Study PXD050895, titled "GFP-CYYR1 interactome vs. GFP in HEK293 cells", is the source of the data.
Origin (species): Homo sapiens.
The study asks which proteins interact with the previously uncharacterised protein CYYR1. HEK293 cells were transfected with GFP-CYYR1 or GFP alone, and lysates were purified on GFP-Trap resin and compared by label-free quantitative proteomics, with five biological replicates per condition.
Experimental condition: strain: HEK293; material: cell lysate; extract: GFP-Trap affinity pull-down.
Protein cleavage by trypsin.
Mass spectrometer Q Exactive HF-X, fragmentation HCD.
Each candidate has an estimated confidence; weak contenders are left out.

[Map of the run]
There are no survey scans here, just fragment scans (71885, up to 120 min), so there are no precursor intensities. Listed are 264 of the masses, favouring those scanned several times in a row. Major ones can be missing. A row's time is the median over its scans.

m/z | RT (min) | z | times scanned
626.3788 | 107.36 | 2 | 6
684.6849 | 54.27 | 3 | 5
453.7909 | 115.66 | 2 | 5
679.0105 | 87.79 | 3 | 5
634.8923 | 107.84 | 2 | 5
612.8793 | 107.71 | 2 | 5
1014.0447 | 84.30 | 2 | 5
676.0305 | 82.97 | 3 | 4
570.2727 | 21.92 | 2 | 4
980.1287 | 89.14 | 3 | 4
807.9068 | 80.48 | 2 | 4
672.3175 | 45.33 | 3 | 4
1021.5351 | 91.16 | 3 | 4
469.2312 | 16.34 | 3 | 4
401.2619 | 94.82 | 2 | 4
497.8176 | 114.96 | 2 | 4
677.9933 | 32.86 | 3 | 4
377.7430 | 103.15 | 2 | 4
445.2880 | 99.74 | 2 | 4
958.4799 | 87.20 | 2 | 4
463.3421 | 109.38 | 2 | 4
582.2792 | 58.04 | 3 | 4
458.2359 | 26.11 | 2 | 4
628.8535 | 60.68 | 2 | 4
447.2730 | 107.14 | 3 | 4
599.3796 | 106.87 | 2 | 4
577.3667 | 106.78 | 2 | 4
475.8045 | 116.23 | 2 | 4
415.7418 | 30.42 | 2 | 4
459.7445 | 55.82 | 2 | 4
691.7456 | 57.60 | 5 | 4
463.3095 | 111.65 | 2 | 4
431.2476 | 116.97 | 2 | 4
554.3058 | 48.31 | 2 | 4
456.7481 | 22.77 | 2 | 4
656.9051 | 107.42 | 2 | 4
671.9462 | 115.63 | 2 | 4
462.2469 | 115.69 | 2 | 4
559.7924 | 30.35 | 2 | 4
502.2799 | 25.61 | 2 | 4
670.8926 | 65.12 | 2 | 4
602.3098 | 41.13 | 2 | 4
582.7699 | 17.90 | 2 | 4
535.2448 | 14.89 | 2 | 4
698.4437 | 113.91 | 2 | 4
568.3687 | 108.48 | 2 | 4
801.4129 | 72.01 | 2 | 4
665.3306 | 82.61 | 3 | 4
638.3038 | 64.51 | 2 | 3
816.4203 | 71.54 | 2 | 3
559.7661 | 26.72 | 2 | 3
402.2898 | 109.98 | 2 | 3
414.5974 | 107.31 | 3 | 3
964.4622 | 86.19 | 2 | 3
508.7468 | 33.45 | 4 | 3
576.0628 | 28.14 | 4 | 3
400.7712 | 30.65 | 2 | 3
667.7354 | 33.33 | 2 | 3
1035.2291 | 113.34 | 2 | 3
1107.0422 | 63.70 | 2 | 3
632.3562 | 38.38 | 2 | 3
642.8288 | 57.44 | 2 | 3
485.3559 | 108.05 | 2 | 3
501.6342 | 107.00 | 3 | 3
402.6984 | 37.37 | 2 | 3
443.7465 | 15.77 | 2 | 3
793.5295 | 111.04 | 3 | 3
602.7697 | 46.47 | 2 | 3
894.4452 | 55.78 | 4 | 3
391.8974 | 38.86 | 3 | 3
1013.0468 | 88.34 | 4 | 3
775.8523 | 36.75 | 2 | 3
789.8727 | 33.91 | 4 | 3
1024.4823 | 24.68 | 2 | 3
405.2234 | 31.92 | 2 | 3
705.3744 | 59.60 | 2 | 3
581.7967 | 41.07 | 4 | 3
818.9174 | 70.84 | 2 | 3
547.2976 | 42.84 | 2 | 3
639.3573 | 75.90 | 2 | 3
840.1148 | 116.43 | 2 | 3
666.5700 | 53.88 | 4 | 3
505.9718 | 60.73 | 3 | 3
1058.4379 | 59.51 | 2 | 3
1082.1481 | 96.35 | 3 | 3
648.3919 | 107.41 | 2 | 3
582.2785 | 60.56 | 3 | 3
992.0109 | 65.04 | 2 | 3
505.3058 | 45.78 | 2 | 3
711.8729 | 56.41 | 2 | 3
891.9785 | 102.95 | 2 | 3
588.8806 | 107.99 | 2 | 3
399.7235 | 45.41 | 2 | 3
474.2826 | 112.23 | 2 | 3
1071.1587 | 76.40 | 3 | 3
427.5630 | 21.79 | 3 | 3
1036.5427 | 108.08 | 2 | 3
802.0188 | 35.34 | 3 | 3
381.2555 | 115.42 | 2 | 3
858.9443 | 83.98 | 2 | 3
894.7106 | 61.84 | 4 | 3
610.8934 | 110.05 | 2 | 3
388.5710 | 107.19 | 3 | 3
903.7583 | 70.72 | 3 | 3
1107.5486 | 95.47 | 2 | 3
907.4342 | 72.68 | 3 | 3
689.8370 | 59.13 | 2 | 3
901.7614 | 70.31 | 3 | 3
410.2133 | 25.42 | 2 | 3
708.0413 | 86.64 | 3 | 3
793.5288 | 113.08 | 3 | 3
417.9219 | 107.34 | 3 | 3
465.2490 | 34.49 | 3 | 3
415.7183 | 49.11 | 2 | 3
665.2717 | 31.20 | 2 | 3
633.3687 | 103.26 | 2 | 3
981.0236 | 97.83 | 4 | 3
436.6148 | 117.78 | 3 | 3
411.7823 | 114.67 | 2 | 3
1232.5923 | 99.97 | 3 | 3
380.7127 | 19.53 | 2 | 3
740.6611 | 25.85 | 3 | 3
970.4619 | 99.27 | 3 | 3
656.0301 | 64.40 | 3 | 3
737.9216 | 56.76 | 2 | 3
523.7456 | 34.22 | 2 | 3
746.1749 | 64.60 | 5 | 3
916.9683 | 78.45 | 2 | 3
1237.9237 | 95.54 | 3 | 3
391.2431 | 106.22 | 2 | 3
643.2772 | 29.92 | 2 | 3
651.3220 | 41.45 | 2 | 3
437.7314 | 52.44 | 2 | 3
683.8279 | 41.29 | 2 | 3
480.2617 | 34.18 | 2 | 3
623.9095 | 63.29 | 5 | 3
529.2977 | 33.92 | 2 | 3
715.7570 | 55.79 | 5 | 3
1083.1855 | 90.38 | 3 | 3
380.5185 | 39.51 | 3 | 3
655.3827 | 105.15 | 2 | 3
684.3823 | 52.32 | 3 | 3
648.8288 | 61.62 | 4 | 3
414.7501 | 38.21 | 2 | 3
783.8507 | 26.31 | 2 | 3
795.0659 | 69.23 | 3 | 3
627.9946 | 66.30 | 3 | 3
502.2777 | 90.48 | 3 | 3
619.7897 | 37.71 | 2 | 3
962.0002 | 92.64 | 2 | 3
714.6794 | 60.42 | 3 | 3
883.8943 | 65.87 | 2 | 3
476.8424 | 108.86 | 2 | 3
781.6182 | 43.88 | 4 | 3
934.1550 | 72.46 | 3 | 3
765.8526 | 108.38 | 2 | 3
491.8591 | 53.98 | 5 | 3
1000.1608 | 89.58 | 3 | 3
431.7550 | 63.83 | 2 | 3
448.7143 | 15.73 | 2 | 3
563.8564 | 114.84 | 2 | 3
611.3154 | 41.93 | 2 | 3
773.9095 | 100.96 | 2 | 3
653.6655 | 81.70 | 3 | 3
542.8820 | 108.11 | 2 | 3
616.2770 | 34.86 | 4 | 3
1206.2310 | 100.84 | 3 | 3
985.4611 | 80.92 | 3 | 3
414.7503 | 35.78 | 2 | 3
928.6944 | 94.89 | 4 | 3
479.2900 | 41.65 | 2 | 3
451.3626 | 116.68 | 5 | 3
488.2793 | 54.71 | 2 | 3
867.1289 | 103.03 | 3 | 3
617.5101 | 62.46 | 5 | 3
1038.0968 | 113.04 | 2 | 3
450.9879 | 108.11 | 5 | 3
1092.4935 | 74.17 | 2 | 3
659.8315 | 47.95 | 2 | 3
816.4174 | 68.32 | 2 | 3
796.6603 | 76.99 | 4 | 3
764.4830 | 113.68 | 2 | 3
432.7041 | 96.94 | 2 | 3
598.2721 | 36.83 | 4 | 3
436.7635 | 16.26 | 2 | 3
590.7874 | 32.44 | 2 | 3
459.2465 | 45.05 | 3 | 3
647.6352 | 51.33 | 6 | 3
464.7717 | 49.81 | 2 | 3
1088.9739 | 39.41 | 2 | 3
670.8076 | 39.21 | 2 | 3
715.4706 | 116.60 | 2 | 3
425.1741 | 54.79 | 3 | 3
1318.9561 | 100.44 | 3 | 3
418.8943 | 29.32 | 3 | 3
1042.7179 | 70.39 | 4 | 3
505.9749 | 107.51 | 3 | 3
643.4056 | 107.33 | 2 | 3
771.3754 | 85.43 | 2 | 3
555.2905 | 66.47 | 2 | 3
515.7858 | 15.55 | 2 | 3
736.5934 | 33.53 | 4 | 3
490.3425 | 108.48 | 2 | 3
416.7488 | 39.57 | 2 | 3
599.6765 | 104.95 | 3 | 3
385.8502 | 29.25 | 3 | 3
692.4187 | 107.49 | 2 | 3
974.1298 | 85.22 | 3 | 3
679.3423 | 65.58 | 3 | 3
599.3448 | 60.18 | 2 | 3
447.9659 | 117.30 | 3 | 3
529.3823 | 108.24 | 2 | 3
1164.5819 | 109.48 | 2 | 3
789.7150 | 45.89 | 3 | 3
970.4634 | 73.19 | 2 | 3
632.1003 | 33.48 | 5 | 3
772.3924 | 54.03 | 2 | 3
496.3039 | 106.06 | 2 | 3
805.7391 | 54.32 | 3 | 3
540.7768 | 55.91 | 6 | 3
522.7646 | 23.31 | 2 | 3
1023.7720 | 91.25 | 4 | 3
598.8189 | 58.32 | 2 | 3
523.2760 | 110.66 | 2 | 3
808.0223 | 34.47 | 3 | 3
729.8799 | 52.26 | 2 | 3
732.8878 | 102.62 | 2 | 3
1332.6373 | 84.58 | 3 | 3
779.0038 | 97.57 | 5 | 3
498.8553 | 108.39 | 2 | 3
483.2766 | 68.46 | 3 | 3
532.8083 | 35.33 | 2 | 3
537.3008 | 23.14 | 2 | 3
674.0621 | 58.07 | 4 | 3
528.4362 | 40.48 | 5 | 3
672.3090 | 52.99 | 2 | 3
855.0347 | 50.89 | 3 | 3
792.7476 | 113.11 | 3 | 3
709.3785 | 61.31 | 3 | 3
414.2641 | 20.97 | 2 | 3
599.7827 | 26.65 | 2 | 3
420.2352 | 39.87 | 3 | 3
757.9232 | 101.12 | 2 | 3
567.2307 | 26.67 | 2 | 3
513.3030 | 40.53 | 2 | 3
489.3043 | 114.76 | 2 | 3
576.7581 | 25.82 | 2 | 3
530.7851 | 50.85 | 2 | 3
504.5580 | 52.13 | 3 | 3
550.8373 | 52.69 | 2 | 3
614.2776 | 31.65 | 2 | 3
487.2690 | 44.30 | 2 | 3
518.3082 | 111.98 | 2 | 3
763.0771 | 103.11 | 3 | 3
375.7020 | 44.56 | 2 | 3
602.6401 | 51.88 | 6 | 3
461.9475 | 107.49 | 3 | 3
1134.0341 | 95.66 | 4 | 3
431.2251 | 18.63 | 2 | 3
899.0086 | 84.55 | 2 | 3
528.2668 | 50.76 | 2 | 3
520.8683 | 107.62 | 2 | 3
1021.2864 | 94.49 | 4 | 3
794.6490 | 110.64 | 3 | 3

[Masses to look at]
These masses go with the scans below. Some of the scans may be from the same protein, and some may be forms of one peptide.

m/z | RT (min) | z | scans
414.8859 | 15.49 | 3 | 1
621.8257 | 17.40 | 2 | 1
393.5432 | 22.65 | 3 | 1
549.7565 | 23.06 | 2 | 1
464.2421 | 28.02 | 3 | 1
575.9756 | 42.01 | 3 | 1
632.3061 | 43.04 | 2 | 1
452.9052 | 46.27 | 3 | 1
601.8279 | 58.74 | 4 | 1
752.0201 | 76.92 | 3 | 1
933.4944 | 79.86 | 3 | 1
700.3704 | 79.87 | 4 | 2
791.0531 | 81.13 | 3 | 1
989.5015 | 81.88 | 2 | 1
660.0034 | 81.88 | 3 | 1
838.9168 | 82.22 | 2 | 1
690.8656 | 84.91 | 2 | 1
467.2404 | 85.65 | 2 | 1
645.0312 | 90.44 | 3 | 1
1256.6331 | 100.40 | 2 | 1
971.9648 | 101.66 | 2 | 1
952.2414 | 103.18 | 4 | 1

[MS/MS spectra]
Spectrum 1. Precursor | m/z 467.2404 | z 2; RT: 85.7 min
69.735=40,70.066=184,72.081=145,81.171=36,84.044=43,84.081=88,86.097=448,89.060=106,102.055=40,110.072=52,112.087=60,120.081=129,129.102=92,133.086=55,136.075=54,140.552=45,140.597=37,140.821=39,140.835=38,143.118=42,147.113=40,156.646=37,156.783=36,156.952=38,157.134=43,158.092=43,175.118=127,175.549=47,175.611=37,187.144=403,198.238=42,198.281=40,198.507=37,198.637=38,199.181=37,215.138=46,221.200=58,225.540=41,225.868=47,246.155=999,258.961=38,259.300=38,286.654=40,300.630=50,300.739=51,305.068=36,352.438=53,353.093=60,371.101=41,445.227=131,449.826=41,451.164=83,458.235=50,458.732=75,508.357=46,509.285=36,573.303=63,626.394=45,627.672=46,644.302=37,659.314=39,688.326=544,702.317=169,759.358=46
Peak labels: none made
Ranking: none found

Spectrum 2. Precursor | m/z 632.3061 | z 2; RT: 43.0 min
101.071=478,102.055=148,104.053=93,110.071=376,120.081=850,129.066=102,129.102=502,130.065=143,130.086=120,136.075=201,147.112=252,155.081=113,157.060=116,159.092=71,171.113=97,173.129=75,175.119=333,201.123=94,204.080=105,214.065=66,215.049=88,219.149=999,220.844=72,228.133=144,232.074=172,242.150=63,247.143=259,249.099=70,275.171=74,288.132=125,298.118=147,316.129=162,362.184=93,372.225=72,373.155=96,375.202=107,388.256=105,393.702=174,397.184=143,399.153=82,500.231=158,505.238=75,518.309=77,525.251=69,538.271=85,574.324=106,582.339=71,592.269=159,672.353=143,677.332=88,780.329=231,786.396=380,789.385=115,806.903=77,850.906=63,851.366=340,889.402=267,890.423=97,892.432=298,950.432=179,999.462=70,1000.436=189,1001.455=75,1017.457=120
Peak labels: 101.071 is immonium Q, 102.055 is immonium E, 120.081 is immonium F, 129.102 is y1-H2O, 130.086 is y1-NH3, 147.112 is y1, 219.149 is a2, 247.143 is b2, 275.171 is y2, 375.202 is b3, 388.256 is y3, 393.702 is y7++, 399.153 is int(PDGE), 500.231 is y9-H2O++, 786.396 is y7, 889.402 is y8, 999.462 is y9-H2O, 1000.436 is y9-NH3, 1017.457 is y9
Ranking: {"FVQCPDGELQK": 0.99}

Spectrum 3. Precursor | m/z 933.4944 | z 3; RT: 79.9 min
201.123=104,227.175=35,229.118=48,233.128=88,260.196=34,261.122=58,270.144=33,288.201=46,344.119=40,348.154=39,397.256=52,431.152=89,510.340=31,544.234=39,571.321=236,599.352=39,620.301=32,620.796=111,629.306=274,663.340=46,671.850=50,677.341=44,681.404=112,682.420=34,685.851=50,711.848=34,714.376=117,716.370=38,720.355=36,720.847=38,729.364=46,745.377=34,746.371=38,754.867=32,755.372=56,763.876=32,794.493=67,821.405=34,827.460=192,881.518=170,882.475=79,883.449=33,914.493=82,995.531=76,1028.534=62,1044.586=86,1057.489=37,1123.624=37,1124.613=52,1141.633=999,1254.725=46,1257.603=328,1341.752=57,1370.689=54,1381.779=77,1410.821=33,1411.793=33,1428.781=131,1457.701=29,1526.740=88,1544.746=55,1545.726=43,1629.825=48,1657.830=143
Peak labels: 201.123 is b2, 229.118 is int(LD), 233.128 is int(PY-CO), 260.196 is y2, 261.122 is int(PY), 344.119 is int(NND), 348.154 is int(PYS), 397.256 is y3, 431.152 is int(SNND), 510.340 is y4, 571.321 is y10++, 599.352 is b5, 620.301 is b11-H2O++, 620.796 is b11-NH3++, 629.306 is b11++, 677.341 is b12-NH3++, 681.404 is y6, 685.851 is b12++, 714.376 is b6, 720.355 is b13-H2O++, 720.847 is b13-NH3++, 729.364 is b13++, 763.876 is b14-H2O++, 794.493 is y7, 827.460 is b7, 881.518 is y8, 914.493 is b8, 1028.534 is b9, 1044.586 is y9, 1123.624 is y10-H2O, 1124.613 is y10-NH3, 1141.633 is y10, 1254.725 is y11, 1257.603 is b11, 1341.752 is y12, 1370.689 is b12, 1428.781 is y13, 1526.740 is b14-H2O, 1544.746 is b14, 1657.830 is b15
Ranking: {"SLERLDLSNNDISSLPYSLGNLHLK": 0.99}

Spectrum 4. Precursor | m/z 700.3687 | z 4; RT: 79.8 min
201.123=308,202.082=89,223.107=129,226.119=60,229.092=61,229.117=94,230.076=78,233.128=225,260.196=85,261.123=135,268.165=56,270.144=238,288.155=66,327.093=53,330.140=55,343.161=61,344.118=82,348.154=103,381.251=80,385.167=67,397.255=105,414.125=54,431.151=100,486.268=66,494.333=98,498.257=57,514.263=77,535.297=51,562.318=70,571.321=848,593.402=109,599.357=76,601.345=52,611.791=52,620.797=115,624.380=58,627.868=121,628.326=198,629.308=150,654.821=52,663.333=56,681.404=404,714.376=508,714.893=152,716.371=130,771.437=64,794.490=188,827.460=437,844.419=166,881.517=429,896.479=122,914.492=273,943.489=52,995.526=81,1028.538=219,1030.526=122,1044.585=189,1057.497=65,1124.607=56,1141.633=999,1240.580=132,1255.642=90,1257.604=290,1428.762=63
The same neutral mass as scan 3, at another charge and at about the same time. Shared peaks include scan 3's y2, y3, y6, y7, y8, y9, y10 and y10++.
Peak labels: 201.123 is b2, 202.082 is int(SN), 229.092 is int(NN), 229.117 is int(LD), 230.076 is int(ND), 233.128 is int(PY-CO), 260.196 is y2, 261.123 is int(PY), 270.144 is int(ISS-H2O), 288.155 is int(ISS), 343.161 is int(NDI), 344.118 is int(NND), 397.255 is y3, 431.151 is int(SNND), 486.268 is b4, 514.263 is int(ERLD), 562.318 is y10-H2O++, 571.321 is y10++, 599.357 is b5, 620.797 is b11-NH3++, 624.380 is y5, 627.868 is y11++, 629.308 is b11++, 681.404 is y6, 714.376 is b6, 714.893 is y13++, 771.437 is y14++, 794.490 is y7, 827.460 is b7, 881.517 is y8, 896.479 is b8-H2O, 914.492 is b8, 1028.538 is b9, 1044.585 is y9, 1124.607 is y10-NH3, 1141.633 is y10, 1240.580 is b11-NH3, 1257.604 is b11
Ranking: {"SLERLDLSNNDISSLPYSLGNLHLK": 0.90}
Another precursor seems to contribute: SYPGLLIVPQSVQDNALQR, charge 3, m/z 700.05; its peaks: 348.154 is b3, 601.345 is y5, 716.371 is y6, 844.419 is y7, 943.489 is y8, 1030.526 is y9, 1255.642 is y11

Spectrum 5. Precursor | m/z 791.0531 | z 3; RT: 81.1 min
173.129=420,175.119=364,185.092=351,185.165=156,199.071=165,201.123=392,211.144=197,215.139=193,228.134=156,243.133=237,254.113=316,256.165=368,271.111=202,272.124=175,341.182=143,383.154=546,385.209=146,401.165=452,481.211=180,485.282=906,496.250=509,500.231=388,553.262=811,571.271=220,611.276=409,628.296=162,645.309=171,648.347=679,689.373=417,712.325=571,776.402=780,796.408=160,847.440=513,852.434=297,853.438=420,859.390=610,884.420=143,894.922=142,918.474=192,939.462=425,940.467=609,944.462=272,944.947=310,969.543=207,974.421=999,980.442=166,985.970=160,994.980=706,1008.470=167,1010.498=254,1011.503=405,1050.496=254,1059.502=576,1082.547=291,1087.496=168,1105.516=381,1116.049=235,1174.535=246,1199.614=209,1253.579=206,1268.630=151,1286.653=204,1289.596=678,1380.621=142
Peak labels: 185.092 is b2, 228.134 is int(VAG), 254.113 is b3-H2O, 256.165 is int(GVV), 272.124 is b3, 383.154 is b4-H2O, 401.165 is b4, 500.231 is b5, 553.262 is y11++, 571.271 is b6, 628.296 is b7, 645.309 is y13++, 1008.470 is y10, 1011.503 is b11, 1082.547 is b12, 1087.496 is y11-H2O, 1105.516 is y11, 1174.535 is y12-H2O, 1289.596 is y13
Ranking: {"(ac)-AASEVAGVVANAPSPPESSSLCASK": 0.90}

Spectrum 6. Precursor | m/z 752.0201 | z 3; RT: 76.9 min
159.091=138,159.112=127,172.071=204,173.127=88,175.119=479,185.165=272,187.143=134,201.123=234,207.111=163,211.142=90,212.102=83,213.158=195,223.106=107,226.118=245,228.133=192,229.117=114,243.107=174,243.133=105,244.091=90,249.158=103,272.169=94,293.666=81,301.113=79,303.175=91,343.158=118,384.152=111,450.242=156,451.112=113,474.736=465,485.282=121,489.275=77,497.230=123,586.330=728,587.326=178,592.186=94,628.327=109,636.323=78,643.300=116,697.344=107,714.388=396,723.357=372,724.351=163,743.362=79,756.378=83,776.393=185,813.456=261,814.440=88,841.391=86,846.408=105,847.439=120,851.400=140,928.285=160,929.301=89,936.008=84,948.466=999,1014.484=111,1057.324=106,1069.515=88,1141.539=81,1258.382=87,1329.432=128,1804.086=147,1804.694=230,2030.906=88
Peak labels: 159.091 is immonium W, 172.071 is b2, 175.119 is y1, 243.107 is b3, 301.113 is int(NGE), 303.175 is y2, 384.152 is b5-NH3, 450.242 is y3, 474.736 is y7++, 497.230 is b6-NH3, 636.323 is y4, 643.300 is b7, 723.357 is y5, 756.378 is b8, 851.400 is y6, 948.466 is y7
Ranking: {"NGASALEISYNGEPQSWFQR": 0.99}

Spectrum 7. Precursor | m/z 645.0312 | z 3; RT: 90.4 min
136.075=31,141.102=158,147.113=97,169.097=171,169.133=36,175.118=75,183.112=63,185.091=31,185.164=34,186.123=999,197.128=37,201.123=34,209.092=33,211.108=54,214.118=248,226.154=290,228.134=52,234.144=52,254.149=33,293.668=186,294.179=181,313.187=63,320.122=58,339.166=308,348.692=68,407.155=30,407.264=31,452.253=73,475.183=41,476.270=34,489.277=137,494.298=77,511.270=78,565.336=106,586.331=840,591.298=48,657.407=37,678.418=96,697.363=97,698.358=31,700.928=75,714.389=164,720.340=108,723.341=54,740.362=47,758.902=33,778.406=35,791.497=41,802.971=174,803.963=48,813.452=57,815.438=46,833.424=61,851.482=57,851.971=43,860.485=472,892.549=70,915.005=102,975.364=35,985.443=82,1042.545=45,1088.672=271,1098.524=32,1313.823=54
Peak labels: 147.113 is y1, 169.133 is int(PV-CO), 183.112 is int(VT-H2O), 185.091 is int(SP), 186.123 is a2, 197.128 is int(PV), 201.123 is int(VT), 214.118 is b2, 226.154 is int(PK), 294.179 is y2, 313.187 is int(SPK), 320.122 is int(DGF), 407.155 is int(DGFS), 407.264 is y3, 494.298 is y4, 565.336 is y5, 657.407 is y12++, 678.418 is y6, 700.928 is y13++, 791.497 is y7, 802.971 is y15++, 851.482 is y16-H2O++, 851.971 is y16-NH3++, 860.485 is y16++, 892.549 is y8, 1088.672 is y10, 1313.823 is y12
Ranking: {"NVDGFSPKPVTLLASLFK": 0.99}

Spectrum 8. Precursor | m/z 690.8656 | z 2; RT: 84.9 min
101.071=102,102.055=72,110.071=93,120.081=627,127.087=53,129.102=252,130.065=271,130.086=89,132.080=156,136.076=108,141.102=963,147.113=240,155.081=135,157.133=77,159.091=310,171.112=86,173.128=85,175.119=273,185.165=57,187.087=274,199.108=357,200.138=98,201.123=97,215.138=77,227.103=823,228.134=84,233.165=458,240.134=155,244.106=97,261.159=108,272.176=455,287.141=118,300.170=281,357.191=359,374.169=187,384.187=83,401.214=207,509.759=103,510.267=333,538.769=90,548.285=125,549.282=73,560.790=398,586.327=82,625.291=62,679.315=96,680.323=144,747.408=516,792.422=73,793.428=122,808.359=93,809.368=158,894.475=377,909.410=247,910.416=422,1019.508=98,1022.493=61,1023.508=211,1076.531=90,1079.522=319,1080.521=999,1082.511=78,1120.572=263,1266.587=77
Peak labels: 102.055 is immonium E, 120.081 is immonium F, 129.102 is y1-H2O, 130.086 is y1-NH3, 147.113 is y1, 233.165 is a2, 261.159 is b2, 374.169 is int(PEF), 560.790 is y10++, 747.408 is y7, 894.475 is y8, 1120.572 is y10
Ranking: {"FLPEFPSCSLLK": 0.90}

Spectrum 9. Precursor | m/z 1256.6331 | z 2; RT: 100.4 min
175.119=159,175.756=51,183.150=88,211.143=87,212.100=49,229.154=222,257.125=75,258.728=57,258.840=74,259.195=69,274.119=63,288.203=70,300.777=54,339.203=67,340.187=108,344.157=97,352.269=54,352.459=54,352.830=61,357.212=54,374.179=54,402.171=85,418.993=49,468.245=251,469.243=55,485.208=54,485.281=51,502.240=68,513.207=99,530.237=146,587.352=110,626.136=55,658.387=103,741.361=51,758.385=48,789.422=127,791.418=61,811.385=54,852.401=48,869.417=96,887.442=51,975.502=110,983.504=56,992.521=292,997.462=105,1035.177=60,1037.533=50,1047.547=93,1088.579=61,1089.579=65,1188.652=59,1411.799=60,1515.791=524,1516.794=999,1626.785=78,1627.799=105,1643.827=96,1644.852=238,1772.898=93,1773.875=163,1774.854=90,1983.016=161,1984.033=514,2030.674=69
Peak labels: 175.119 is y1, 257.125 is int(GAQ), 274.119 is b2, 288.203 is y2, 339.203 is int(QPL), 340.187 is int(PLE), 344.157 is int(SGAQ), 357.212 is int(GSVL), 374.179 is a4, 402.171 is b4, 468.245 is int(QPLE), 502.240 is a5, 513.207 is b5-NH3, 530.237 is b5, 587.352 is y5, 658.387 is y6, 789.422 is y7, 852.401 is b8-NH3, 869.417 is b8, 975.502 is y8, 983.504 is y18-NH3++, 997.462 is b9, 1047.547 is y19-NH3++, 1088.579 is y9, 1089.579 is y9 iso1, 1515.791 is y14, 1643.827 is y15, 1772.898 is y16, 1983.016 is y18
Ranking: {"WSGAQPLEQPSGSVLWMAAEVIR": 0.99}

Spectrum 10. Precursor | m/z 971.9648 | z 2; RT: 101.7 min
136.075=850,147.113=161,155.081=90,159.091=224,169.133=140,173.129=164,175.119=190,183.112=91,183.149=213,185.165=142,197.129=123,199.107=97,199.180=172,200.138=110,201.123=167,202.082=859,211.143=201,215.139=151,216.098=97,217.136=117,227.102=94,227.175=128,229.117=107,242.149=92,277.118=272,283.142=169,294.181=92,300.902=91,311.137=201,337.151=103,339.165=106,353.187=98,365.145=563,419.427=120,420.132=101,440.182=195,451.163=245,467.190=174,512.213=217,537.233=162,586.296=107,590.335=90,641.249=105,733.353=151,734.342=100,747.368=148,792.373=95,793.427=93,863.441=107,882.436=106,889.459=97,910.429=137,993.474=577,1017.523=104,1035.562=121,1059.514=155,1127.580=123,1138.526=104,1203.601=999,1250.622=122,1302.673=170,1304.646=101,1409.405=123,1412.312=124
Peak labels: 136.075 is immonium Y, 147.113 is y1, 169.133 is int(VP-CO), 183.149 is int(PL-CO), 197.129 is int(VP), 201.123 is int(EV-CO), 202.082 is b2, 211.143 is int(PL), 229.117 is int(EV), 277.118 is int(FE), 283.142 is int(YF-CO), 294.181 is y2, 311.137 is int(YF), 337.151 is a3, 365.145 is b3, 440.182 is int(YFE), 512.213 is b4, 537.233 is int(PYFE), 641.249 is b5, 733.353 is y5, 747.368 is int(PLPYFE), 993.474 is y7, 1203.601 is y9, 1302.673 is y10
Ranking: {"SNYFEVPLPYFEYFK": 0.99}

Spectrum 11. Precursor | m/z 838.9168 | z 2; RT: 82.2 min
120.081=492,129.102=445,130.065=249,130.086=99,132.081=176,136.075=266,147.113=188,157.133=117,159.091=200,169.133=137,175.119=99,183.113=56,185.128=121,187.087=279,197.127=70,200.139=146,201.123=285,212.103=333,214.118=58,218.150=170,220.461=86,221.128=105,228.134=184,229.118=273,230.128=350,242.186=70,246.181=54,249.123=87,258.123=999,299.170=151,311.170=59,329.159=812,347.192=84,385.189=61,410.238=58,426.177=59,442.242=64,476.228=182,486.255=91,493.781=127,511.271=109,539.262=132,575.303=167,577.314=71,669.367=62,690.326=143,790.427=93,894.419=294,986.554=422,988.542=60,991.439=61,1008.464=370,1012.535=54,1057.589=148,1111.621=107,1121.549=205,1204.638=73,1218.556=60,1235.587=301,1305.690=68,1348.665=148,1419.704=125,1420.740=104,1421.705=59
Peak labels: 120.081 is immonium F, 129.102 is y1-H2O, 130.086 is y1-NH3, 147.113 is y1, 157.133 is int(AL-CO), 159.091 is immonium W, 185.128 is int(AL), 200.139 is y2-H2O, 201.123 is y2-NH3, 218.150 is y2, 228.134 is int(LN), 229.118 is int(VE), 230.128 is a2, 258.123 is b2, 299.170 is int(ALN), 329.159 is b3, 347.192 is y3, 442.242 is b4, 476.228 is y4, 539.262 is b5-NH3, 575.303 is y5, 669.367 is b6, 690.326 is y6, 894.419 is y8, 991.439 is y9-NH3, 1008.464 is y9, 1121.549 is y10, 1218.556 is y11-NH3, 1235.587 is y11, 1348.665 is y12, 1419.704 is y13
Ranking: {"AWALNLNGFDVEEAK": 0.99}

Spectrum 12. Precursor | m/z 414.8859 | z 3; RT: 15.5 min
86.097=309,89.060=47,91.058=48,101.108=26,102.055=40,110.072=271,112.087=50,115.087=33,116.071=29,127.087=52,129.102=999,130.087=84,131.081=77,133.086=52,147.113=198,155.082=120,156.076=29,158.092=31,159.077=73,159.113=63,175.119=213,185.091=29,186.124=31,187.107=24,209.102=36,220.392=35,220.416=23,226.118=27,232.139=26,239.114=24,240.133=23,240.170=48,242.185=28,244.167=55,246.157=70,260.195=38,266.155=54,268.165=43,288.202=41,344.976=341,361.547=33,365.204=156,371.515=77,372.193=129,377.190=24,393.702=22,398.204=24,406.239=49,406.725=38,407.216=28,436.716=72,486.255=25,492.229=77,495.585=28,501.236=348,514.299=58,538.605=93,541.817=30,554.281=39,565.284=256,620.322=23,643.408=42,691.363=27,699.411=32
Peak labels: 86.097 is immonium L/I, 101.108 is immonium K, 102.055 is immonium E, 112.087 is immonium R-NH3, 158.092 is y1-NH3, 175.119 is y1, 242.185 is b2, 246.157 is y2, 266.155 is y4++, 372.193 is y6++, 377.190 is y9+++, 436.716 is y7++, 492.229 is y8-H2O++, 501.236 is y8++, 565.284 is y9++
Ranking: {"LKEEPDREAR": 0.99}

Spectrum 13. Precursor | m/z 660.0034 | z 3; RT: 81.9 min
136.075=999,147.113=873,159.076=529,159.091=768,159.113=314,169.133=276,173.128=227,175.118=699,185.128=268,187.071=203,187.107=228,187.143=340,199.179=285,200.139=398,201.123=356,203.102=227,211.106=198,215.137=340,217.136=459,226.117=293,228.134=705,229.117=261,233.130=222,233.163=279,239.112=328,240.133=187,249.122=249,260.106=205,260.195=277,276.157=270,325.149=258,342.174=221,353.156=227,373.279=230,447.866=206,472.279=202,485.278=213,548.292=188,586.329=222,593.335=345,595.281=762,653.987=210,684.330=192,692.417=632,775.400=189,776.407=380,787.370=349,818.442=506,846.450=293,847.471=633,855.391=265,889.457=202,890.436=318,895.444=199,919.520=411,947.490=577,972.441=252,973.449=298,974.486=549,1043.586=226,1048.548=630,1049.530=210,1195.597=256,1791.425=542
Peak labels: 147.113 is y1, 187.143 is y3++, 200.139 is a2, 211.106 is b2-NH3, 228.134 is b2, 260.195 is y2, 325.149 is b3-NH3, 342.174 is b3, 373.279 is y3, 684.330 is b7, 818.442 is y7, 947.490 is y8, 1195.597 is y10
Ranking: {"LNNPGSTVFTEDCNILLK": 0.99}

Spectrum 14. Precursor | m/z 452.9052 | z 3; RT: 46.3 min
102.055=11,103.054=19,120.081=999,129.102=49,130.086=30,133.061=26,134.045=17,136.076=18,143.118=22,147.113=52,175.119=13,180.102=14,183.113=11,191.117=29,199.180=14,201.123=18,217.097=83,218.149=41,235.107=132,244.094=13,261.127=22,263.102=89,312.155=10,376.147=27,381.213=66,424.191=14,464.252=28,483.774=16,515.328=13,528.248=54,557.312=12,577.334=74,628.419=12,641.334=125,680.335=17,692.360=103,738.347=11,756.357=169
Peak labels: 120.081 is immonium F, 175.119 is y1, 244.094 is b2, 483.774 is y8++, 515.328 is y4, 557.312 is y9++, 628.419 is y5
Ranking: {"DQFNSHIQLVR": 0.99}

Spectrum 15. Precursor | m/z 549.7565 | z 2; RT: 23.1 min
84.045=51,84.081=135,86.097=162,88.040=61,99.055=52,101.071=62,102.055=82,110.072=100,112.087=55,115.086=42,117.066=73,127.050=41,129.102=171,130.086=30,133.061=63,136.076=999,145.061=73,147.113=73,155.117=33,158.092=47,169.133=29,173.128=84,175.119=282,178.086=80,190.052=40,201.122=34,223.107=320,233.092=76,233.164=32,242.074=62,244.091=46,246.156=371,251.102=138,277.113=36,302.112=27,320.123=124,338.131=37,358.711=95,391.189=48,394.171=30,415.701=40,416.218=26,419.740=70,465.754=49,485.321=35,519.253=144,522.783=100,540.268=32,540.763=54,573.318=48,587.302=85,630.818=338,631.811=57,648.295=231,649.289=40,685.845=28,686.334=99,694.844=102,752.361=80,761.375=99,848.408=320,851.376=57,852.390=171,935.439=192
Peak labels: 84.045 is immonium E-H2O, 86.097 is immonium L/I, 101.071 is immonium Q, 102.055 is immonium E, 112.087 is immonium R-NH3, 136.076 is immonium Y, 158.092 is y1-NH3, 173.128 is int(SL-CO), 175.119 is y1, 201.122 is int(SL), 223.107 is a2, 233.092 is b2-H2O, 251.102 is b2, 320.123 is b3-H2O, 338.131 is b3, 391.189 is y3, 415.701 is y7-H2O++, 519.253 is y4, 648.295 is y5, 761.375 is y6, 848.408 is y7, 935.439 is y8
Ranking: {"YSSLEQSER": 0.99}

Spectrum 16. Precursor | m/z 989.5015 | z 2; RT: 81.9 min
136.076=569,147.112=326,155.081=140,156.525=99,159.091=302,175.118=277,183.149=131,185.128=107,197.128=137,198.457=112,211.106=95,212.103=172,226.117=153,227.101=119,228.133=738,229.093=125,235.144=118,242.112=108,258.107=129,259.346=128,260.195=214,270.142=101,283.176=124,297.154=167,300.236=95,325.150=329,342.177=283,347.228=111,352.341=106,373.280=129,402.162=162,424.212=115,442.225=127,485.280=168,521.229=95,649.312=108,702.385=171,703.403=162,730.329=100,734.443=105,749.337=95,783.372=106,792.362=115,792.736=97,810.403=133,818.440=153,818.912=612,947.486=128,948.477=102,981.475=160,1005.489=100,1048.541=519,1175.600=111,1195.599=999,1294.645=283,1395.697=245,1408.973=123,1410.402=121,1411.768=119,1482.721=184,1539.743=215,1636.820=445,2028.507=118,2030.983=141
Same neutral mass as scan 13, in a different charge state and at about the same time. Recurring here: scan 13's b2, b3, y1, y2, y3, y7, y8 and y10.
Peak labels: 147.112 is y1, 155.081 is int(PG), 211.106 is b2-NH3, 212.103 is int(NP), 228.133 is b2, 229.093 is int(NN), 242.112 is int(PGS), 260.195 is y2, 325.150 is b3-NH3, 342.177 is b3, 373.280 is y3, 442.225 is int(PGSTV), 810.403 is y15-NH3++, 818.440 is y7, 818.912 is y15++, 947.486 is y8, 1048.541 is y9, 1195.599 is y10, 1395.697 is y12, 1539.743 is y14, 1636.820 is y15
Ranking: {"LNNPGSTVFTEDCNILLK": 0.99}

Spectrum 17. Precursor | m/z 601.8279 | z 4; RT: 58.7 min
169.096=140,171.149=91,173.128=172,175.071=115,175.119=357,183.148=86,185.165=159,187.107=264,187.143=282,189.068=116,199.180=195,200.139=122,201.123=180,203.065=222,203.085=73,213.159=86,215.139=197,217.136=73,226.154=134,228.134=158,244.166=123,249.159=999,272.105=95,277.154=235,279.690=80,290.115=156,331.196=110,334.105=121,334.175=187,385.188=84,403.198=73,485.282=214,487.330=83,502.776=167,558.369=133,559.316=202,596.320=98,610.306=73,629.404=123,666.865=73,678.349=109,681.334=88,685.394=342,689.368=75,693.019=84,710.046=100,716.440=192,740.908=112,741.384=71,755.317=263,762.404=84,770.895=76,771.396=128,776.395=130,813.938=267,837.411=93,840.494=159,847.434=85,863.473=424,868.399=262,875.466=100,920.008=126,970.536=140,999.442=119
Peak labels: 175.119 is y1, 200.139 is y3-NH3++, 244.166 is y4++, 249.159 is a2, 272.105 is int(GMT-H2O), 277.154 is b2, 279.690 is y5++, 290.115 is int(GMT), 334.175 is b3, 403.198 is int(LGMT), 487.330 is y4, 558.369 is y5, 629.404 is y6, 685.394 is y13++, 710.046 is y20+++, 716.440 is y7, 740.908 is y14-NH3++, 813.938 is y15++, 863.473 is y16++, 920.008 is y17++, 970.536 is y18++
Ranking: {"YLGMTLVEQPKGEELSAAAIKR": 0.99}

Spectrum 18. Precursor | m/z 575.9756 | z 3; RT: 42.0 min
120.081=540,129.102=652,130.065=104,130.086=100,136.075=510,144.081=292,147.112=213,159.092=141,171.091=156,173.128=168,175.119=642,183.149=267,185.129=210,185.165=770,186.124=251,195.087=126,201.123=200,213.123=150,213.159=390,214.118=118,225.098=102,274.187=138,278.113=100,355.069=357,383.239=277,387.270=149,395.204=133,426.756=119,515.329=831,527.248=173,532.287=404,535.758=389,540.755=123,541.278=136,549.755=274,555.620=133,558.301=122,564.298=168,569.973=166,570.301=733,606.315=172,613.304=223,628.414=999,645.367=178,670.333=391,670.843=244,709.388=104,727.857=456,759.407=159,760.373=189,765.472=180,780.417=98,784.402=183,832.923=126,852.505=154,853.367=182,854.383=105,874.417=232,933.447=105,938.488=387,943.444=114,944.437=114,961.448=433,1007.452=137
Against scan 14, the neutral mass is about 369.21 Da heavier. The peaks in common include scan 14's y1, y4 and y5. Shifted by that mass: that scan's b2 to 613.304 (b5 here).
Peak labels: 120.081 is immonium F, 175.119 is y1, 185.165 is int(LV-CO), 186.124 is a2, 213.159 is int(LV), 214.118 is b2, 225.098 is int(SH), 274.187 is y2, 383.239 is y6++, 387.270 is y3, 426.756 is y7++, 515.329 is y4, 540.755 is b9-H2O++, 549.755 is b9++, 569.973 is prec-H2O+++, 570.301 is prec-NH3+++, 613.304 is b5, 628.414 is y5, 670.333 is b11++, 760.373 is b6, 765.472 is y6, 852.505 is y7, 874.417 is b7, 933.447 is a8, 943.444 is b8-H2O, 961.448 is b8
Ranking: {"NVRDQFNSHIQLVR": 0.99}

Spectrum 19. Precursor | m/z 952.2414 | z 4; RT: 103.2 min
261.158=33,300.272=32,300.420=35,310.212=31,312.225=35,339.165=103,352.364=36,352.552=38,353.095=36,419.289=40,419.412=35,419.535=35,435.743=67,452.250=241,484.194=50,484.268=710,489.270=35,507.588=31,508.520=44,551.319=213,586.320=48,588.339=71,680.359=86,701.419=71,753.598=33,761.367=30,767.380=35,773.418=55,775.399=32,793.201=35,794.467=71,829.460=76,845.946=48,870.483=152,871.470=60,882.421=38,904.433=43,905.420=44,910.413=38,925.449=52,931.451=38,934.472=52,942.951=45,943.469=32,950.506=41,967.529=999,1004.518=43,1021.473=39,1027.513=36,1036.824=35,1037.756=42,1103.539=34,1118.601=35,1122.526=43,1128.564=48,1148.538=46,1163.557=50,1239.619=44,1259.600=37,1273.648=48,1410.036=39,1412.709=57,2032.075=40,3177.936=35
Peak labels: 261.158 is int(FL), 312.225 is b3, 339.165 is int(PPSG), 435.743 is y8++, 452.250 is int(PPSGL), 484.268 is y9++, 489.270 is int(VEFL), 588.339 is b5, 701.419 is b6, 773.418 is y7, 870.483 is y8, 950.506 is y9-NH3, 967.529 is y9
Ranking: {"IVVEFLQSNSDSTYEDLINKIETTVPPSGLNLNR": 0.60, "anything else": 0.40}

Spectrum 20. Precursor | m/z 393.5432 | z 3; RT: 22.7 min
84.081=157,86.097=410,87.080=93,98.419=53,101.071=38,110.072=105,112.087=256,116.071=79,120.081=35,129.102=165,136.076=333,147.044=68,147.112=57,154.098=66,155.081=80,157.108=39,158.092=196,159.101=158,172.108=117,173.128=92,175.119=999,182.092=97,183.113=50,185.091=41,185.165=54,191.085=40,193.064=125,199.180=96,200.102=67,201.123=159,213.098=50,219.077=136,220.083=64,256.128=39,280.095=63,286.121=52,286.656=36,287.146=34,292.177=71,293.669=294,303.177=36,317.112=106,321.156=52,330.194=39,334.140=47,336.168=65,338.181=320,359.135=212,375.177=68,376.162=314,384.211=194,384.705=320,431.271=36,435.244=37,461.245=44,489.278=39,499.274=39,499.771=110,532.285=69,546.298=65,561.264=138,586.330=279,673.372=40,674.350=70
Peak labels: 84.081 is immonium K-NH3, 86.097 is immonium L/I, 101.071 is immonium Q, 112.087 is immonium R-NH3, 136.076 is immonium Y, 157.108 is y1-H2O, 158.092 is y1-NH3, 175.119 is y1, 303.177 is y2, 330.194 is y5++, 431.271 is y3, 435.244 is y7-H2O++, 499.274 is y8-H2O++, 499.771 is y8-NH3++, 546.298 is y4
Ranking: {"YQEVLDKQR": 0.98}

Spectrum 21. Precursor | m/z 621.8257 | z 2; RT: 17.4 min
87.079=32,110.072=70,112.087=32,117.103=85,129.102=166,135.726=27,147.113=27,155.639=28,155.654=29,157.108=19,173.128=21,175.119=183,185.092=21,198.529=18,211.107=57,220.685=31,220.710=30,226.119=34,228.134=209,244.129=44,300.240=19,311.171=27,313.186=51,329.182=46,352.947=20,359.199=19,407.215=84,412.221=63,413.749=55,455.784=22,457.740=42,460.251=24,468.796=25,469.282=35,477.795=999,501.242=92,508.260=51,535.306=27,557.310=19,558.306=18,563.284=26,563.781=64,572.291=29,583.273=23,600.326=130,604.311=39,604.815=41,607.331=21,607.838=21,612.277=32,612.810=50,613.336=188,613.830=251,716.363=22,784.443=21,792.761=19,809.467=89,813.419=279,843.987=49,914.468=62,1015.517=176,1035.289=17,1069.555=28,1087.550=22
Peak labels: 112.087 is immonium R-NH3, 157.108 is y1-H2O, 175.119 is y1, 211.107 is b2-NH3, 228.134 is b2, 311.171 is b3-H2O, 313.186 is int(PSK), 329.182 is b3, 407.215 is y8++, 412.221 is b4-H2O, 457.740 is y9++, 501.242 is y5, 508.260 is y10++, 563.284 is y11-H2O++, 563.781 is y11-NH3++, 572.291 is y11++, 716.363 is y7, 813.419 is y8, 914.468 is y9, 1015.517 is y10
Ranking: {"VQTTPSKPGGDR": 0.99}

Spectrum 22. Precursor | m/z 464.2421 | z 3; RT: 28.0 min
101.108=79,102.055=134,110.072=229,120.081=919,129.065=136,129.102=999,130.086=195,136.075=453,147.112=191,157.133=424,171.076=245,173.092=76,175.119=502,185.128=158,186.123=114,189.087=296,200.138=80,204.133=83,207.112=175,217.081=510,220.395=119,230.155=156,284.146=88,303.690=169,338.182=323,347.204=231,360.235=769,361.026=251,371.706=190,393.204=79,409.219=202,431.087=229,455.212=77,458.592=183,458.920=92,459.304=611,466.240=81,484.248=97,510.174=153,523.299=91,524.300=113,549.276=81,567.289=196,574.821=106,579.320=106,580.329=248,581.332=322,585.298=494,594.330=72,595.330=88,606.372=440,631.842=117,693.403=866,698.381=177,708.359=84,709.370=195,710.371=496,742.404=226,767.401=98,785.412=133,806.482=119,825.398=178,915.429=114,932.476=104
Peak labels: 101.108 is immonium K, 102.055 is immonium E, 110.072 is immonium H, 136.075 is immonium Y, 157.133 is a2, 175.119 is y1, 185.128 is b2, 338.182 is y2, 915.429 is y7
Ranking: {"IAKYPHVEDYR": 0.90}

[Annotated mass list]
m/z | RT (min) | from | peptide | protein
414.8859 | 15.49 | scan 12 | LKEEPDREAR | DNMT1
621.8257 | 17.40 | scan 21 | VQTTPSKPGGDR | CDC20
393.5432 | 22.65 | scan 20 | YQEVLDKQR | RNF214
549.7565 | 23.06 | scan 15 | YSSLEQSER | SNUPN
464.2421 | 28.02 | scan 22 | IAKYPHVEDYR | PSME3
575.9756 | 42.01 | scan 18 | NVRDQFNSHIQLVR | RNF214
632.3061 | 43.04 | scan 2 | FVQCPDGELQK | RUVBL2
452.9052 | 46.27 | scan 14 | DQFNSHIQLVR | RNF214
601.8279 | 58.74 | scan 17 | YLGMTLVEQPKGEELSAAAIKR | LDLRAP1
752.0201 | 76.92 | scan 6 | NGASALEISYNGEPQSWFQR | DNMT1
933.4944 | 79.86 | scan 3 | SLERLDLSNNDISSLPYSLGNLHLK | LRRC40
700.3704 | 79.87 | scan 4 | SLERLDLSNNDISSLPYSLGNLHLK | LRRC40
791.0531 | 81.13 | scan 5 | (ac)-AASEVAGVVANAPSPPESSSLCASK | RNF214
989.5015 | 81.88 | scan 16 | LNNPGSTVFTEDCNILLK | DNMT1
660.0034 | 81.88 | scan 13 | LNNPGSTVFTEDCNILLK | DNMT1
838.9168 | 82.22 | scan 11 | AWALNLNGFDVEEAK | CDC20
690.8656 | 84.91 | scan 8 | FLPEFPSCSLLK | LRRC40
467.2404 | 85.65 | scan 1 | unassigned | -
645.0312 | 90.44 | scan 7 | NVDGFSPKPVTLLASLFK | TRNT1
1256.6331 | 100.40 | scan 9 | WSGAQPLEQPSGSVLWMAAEVIR | ARAF
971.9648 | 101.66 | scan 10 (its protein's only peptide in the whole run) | SNYFEVPLPYFEYFK | DTX3L (rests on one peptide)
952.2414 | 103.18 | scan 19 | IVVEFLQSNSDSTYEDLINKIETTVPPSGLNLNR (uncertain) | DNMT1, if the peptide is right

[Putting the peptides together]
- Scans 3, 4 and 8: 2 peptides of Leucine-rich repeat-containing protein 40 (LRRC40, Q9H9A6). These scans cover residues 257-268 and 313-337 of its 602 residues.
- Scans 5, 14, 18 and 20: 4 peptides of RING finger protein 214 (RNF214, Q8ND24). These scans cover residues 2-26, 240-248 and 410-423 of its 703 residues.
- Scans 6, 12, 13 and 16: 3 peptides of DNA (cytosine-5)-methyltransferase 1 (DNMT1, P26358). These scans cover residues 258-267, 1179-1196 and 1379-1398 of its 1616 residues. Scan 19 may belong here too.
- Scans 11 and 21: 2 peptides of Cell division cycle protein 20 homolog (CDC20, Q12834). These scans cover residues 67-78 and 115-129 of its 499 residues.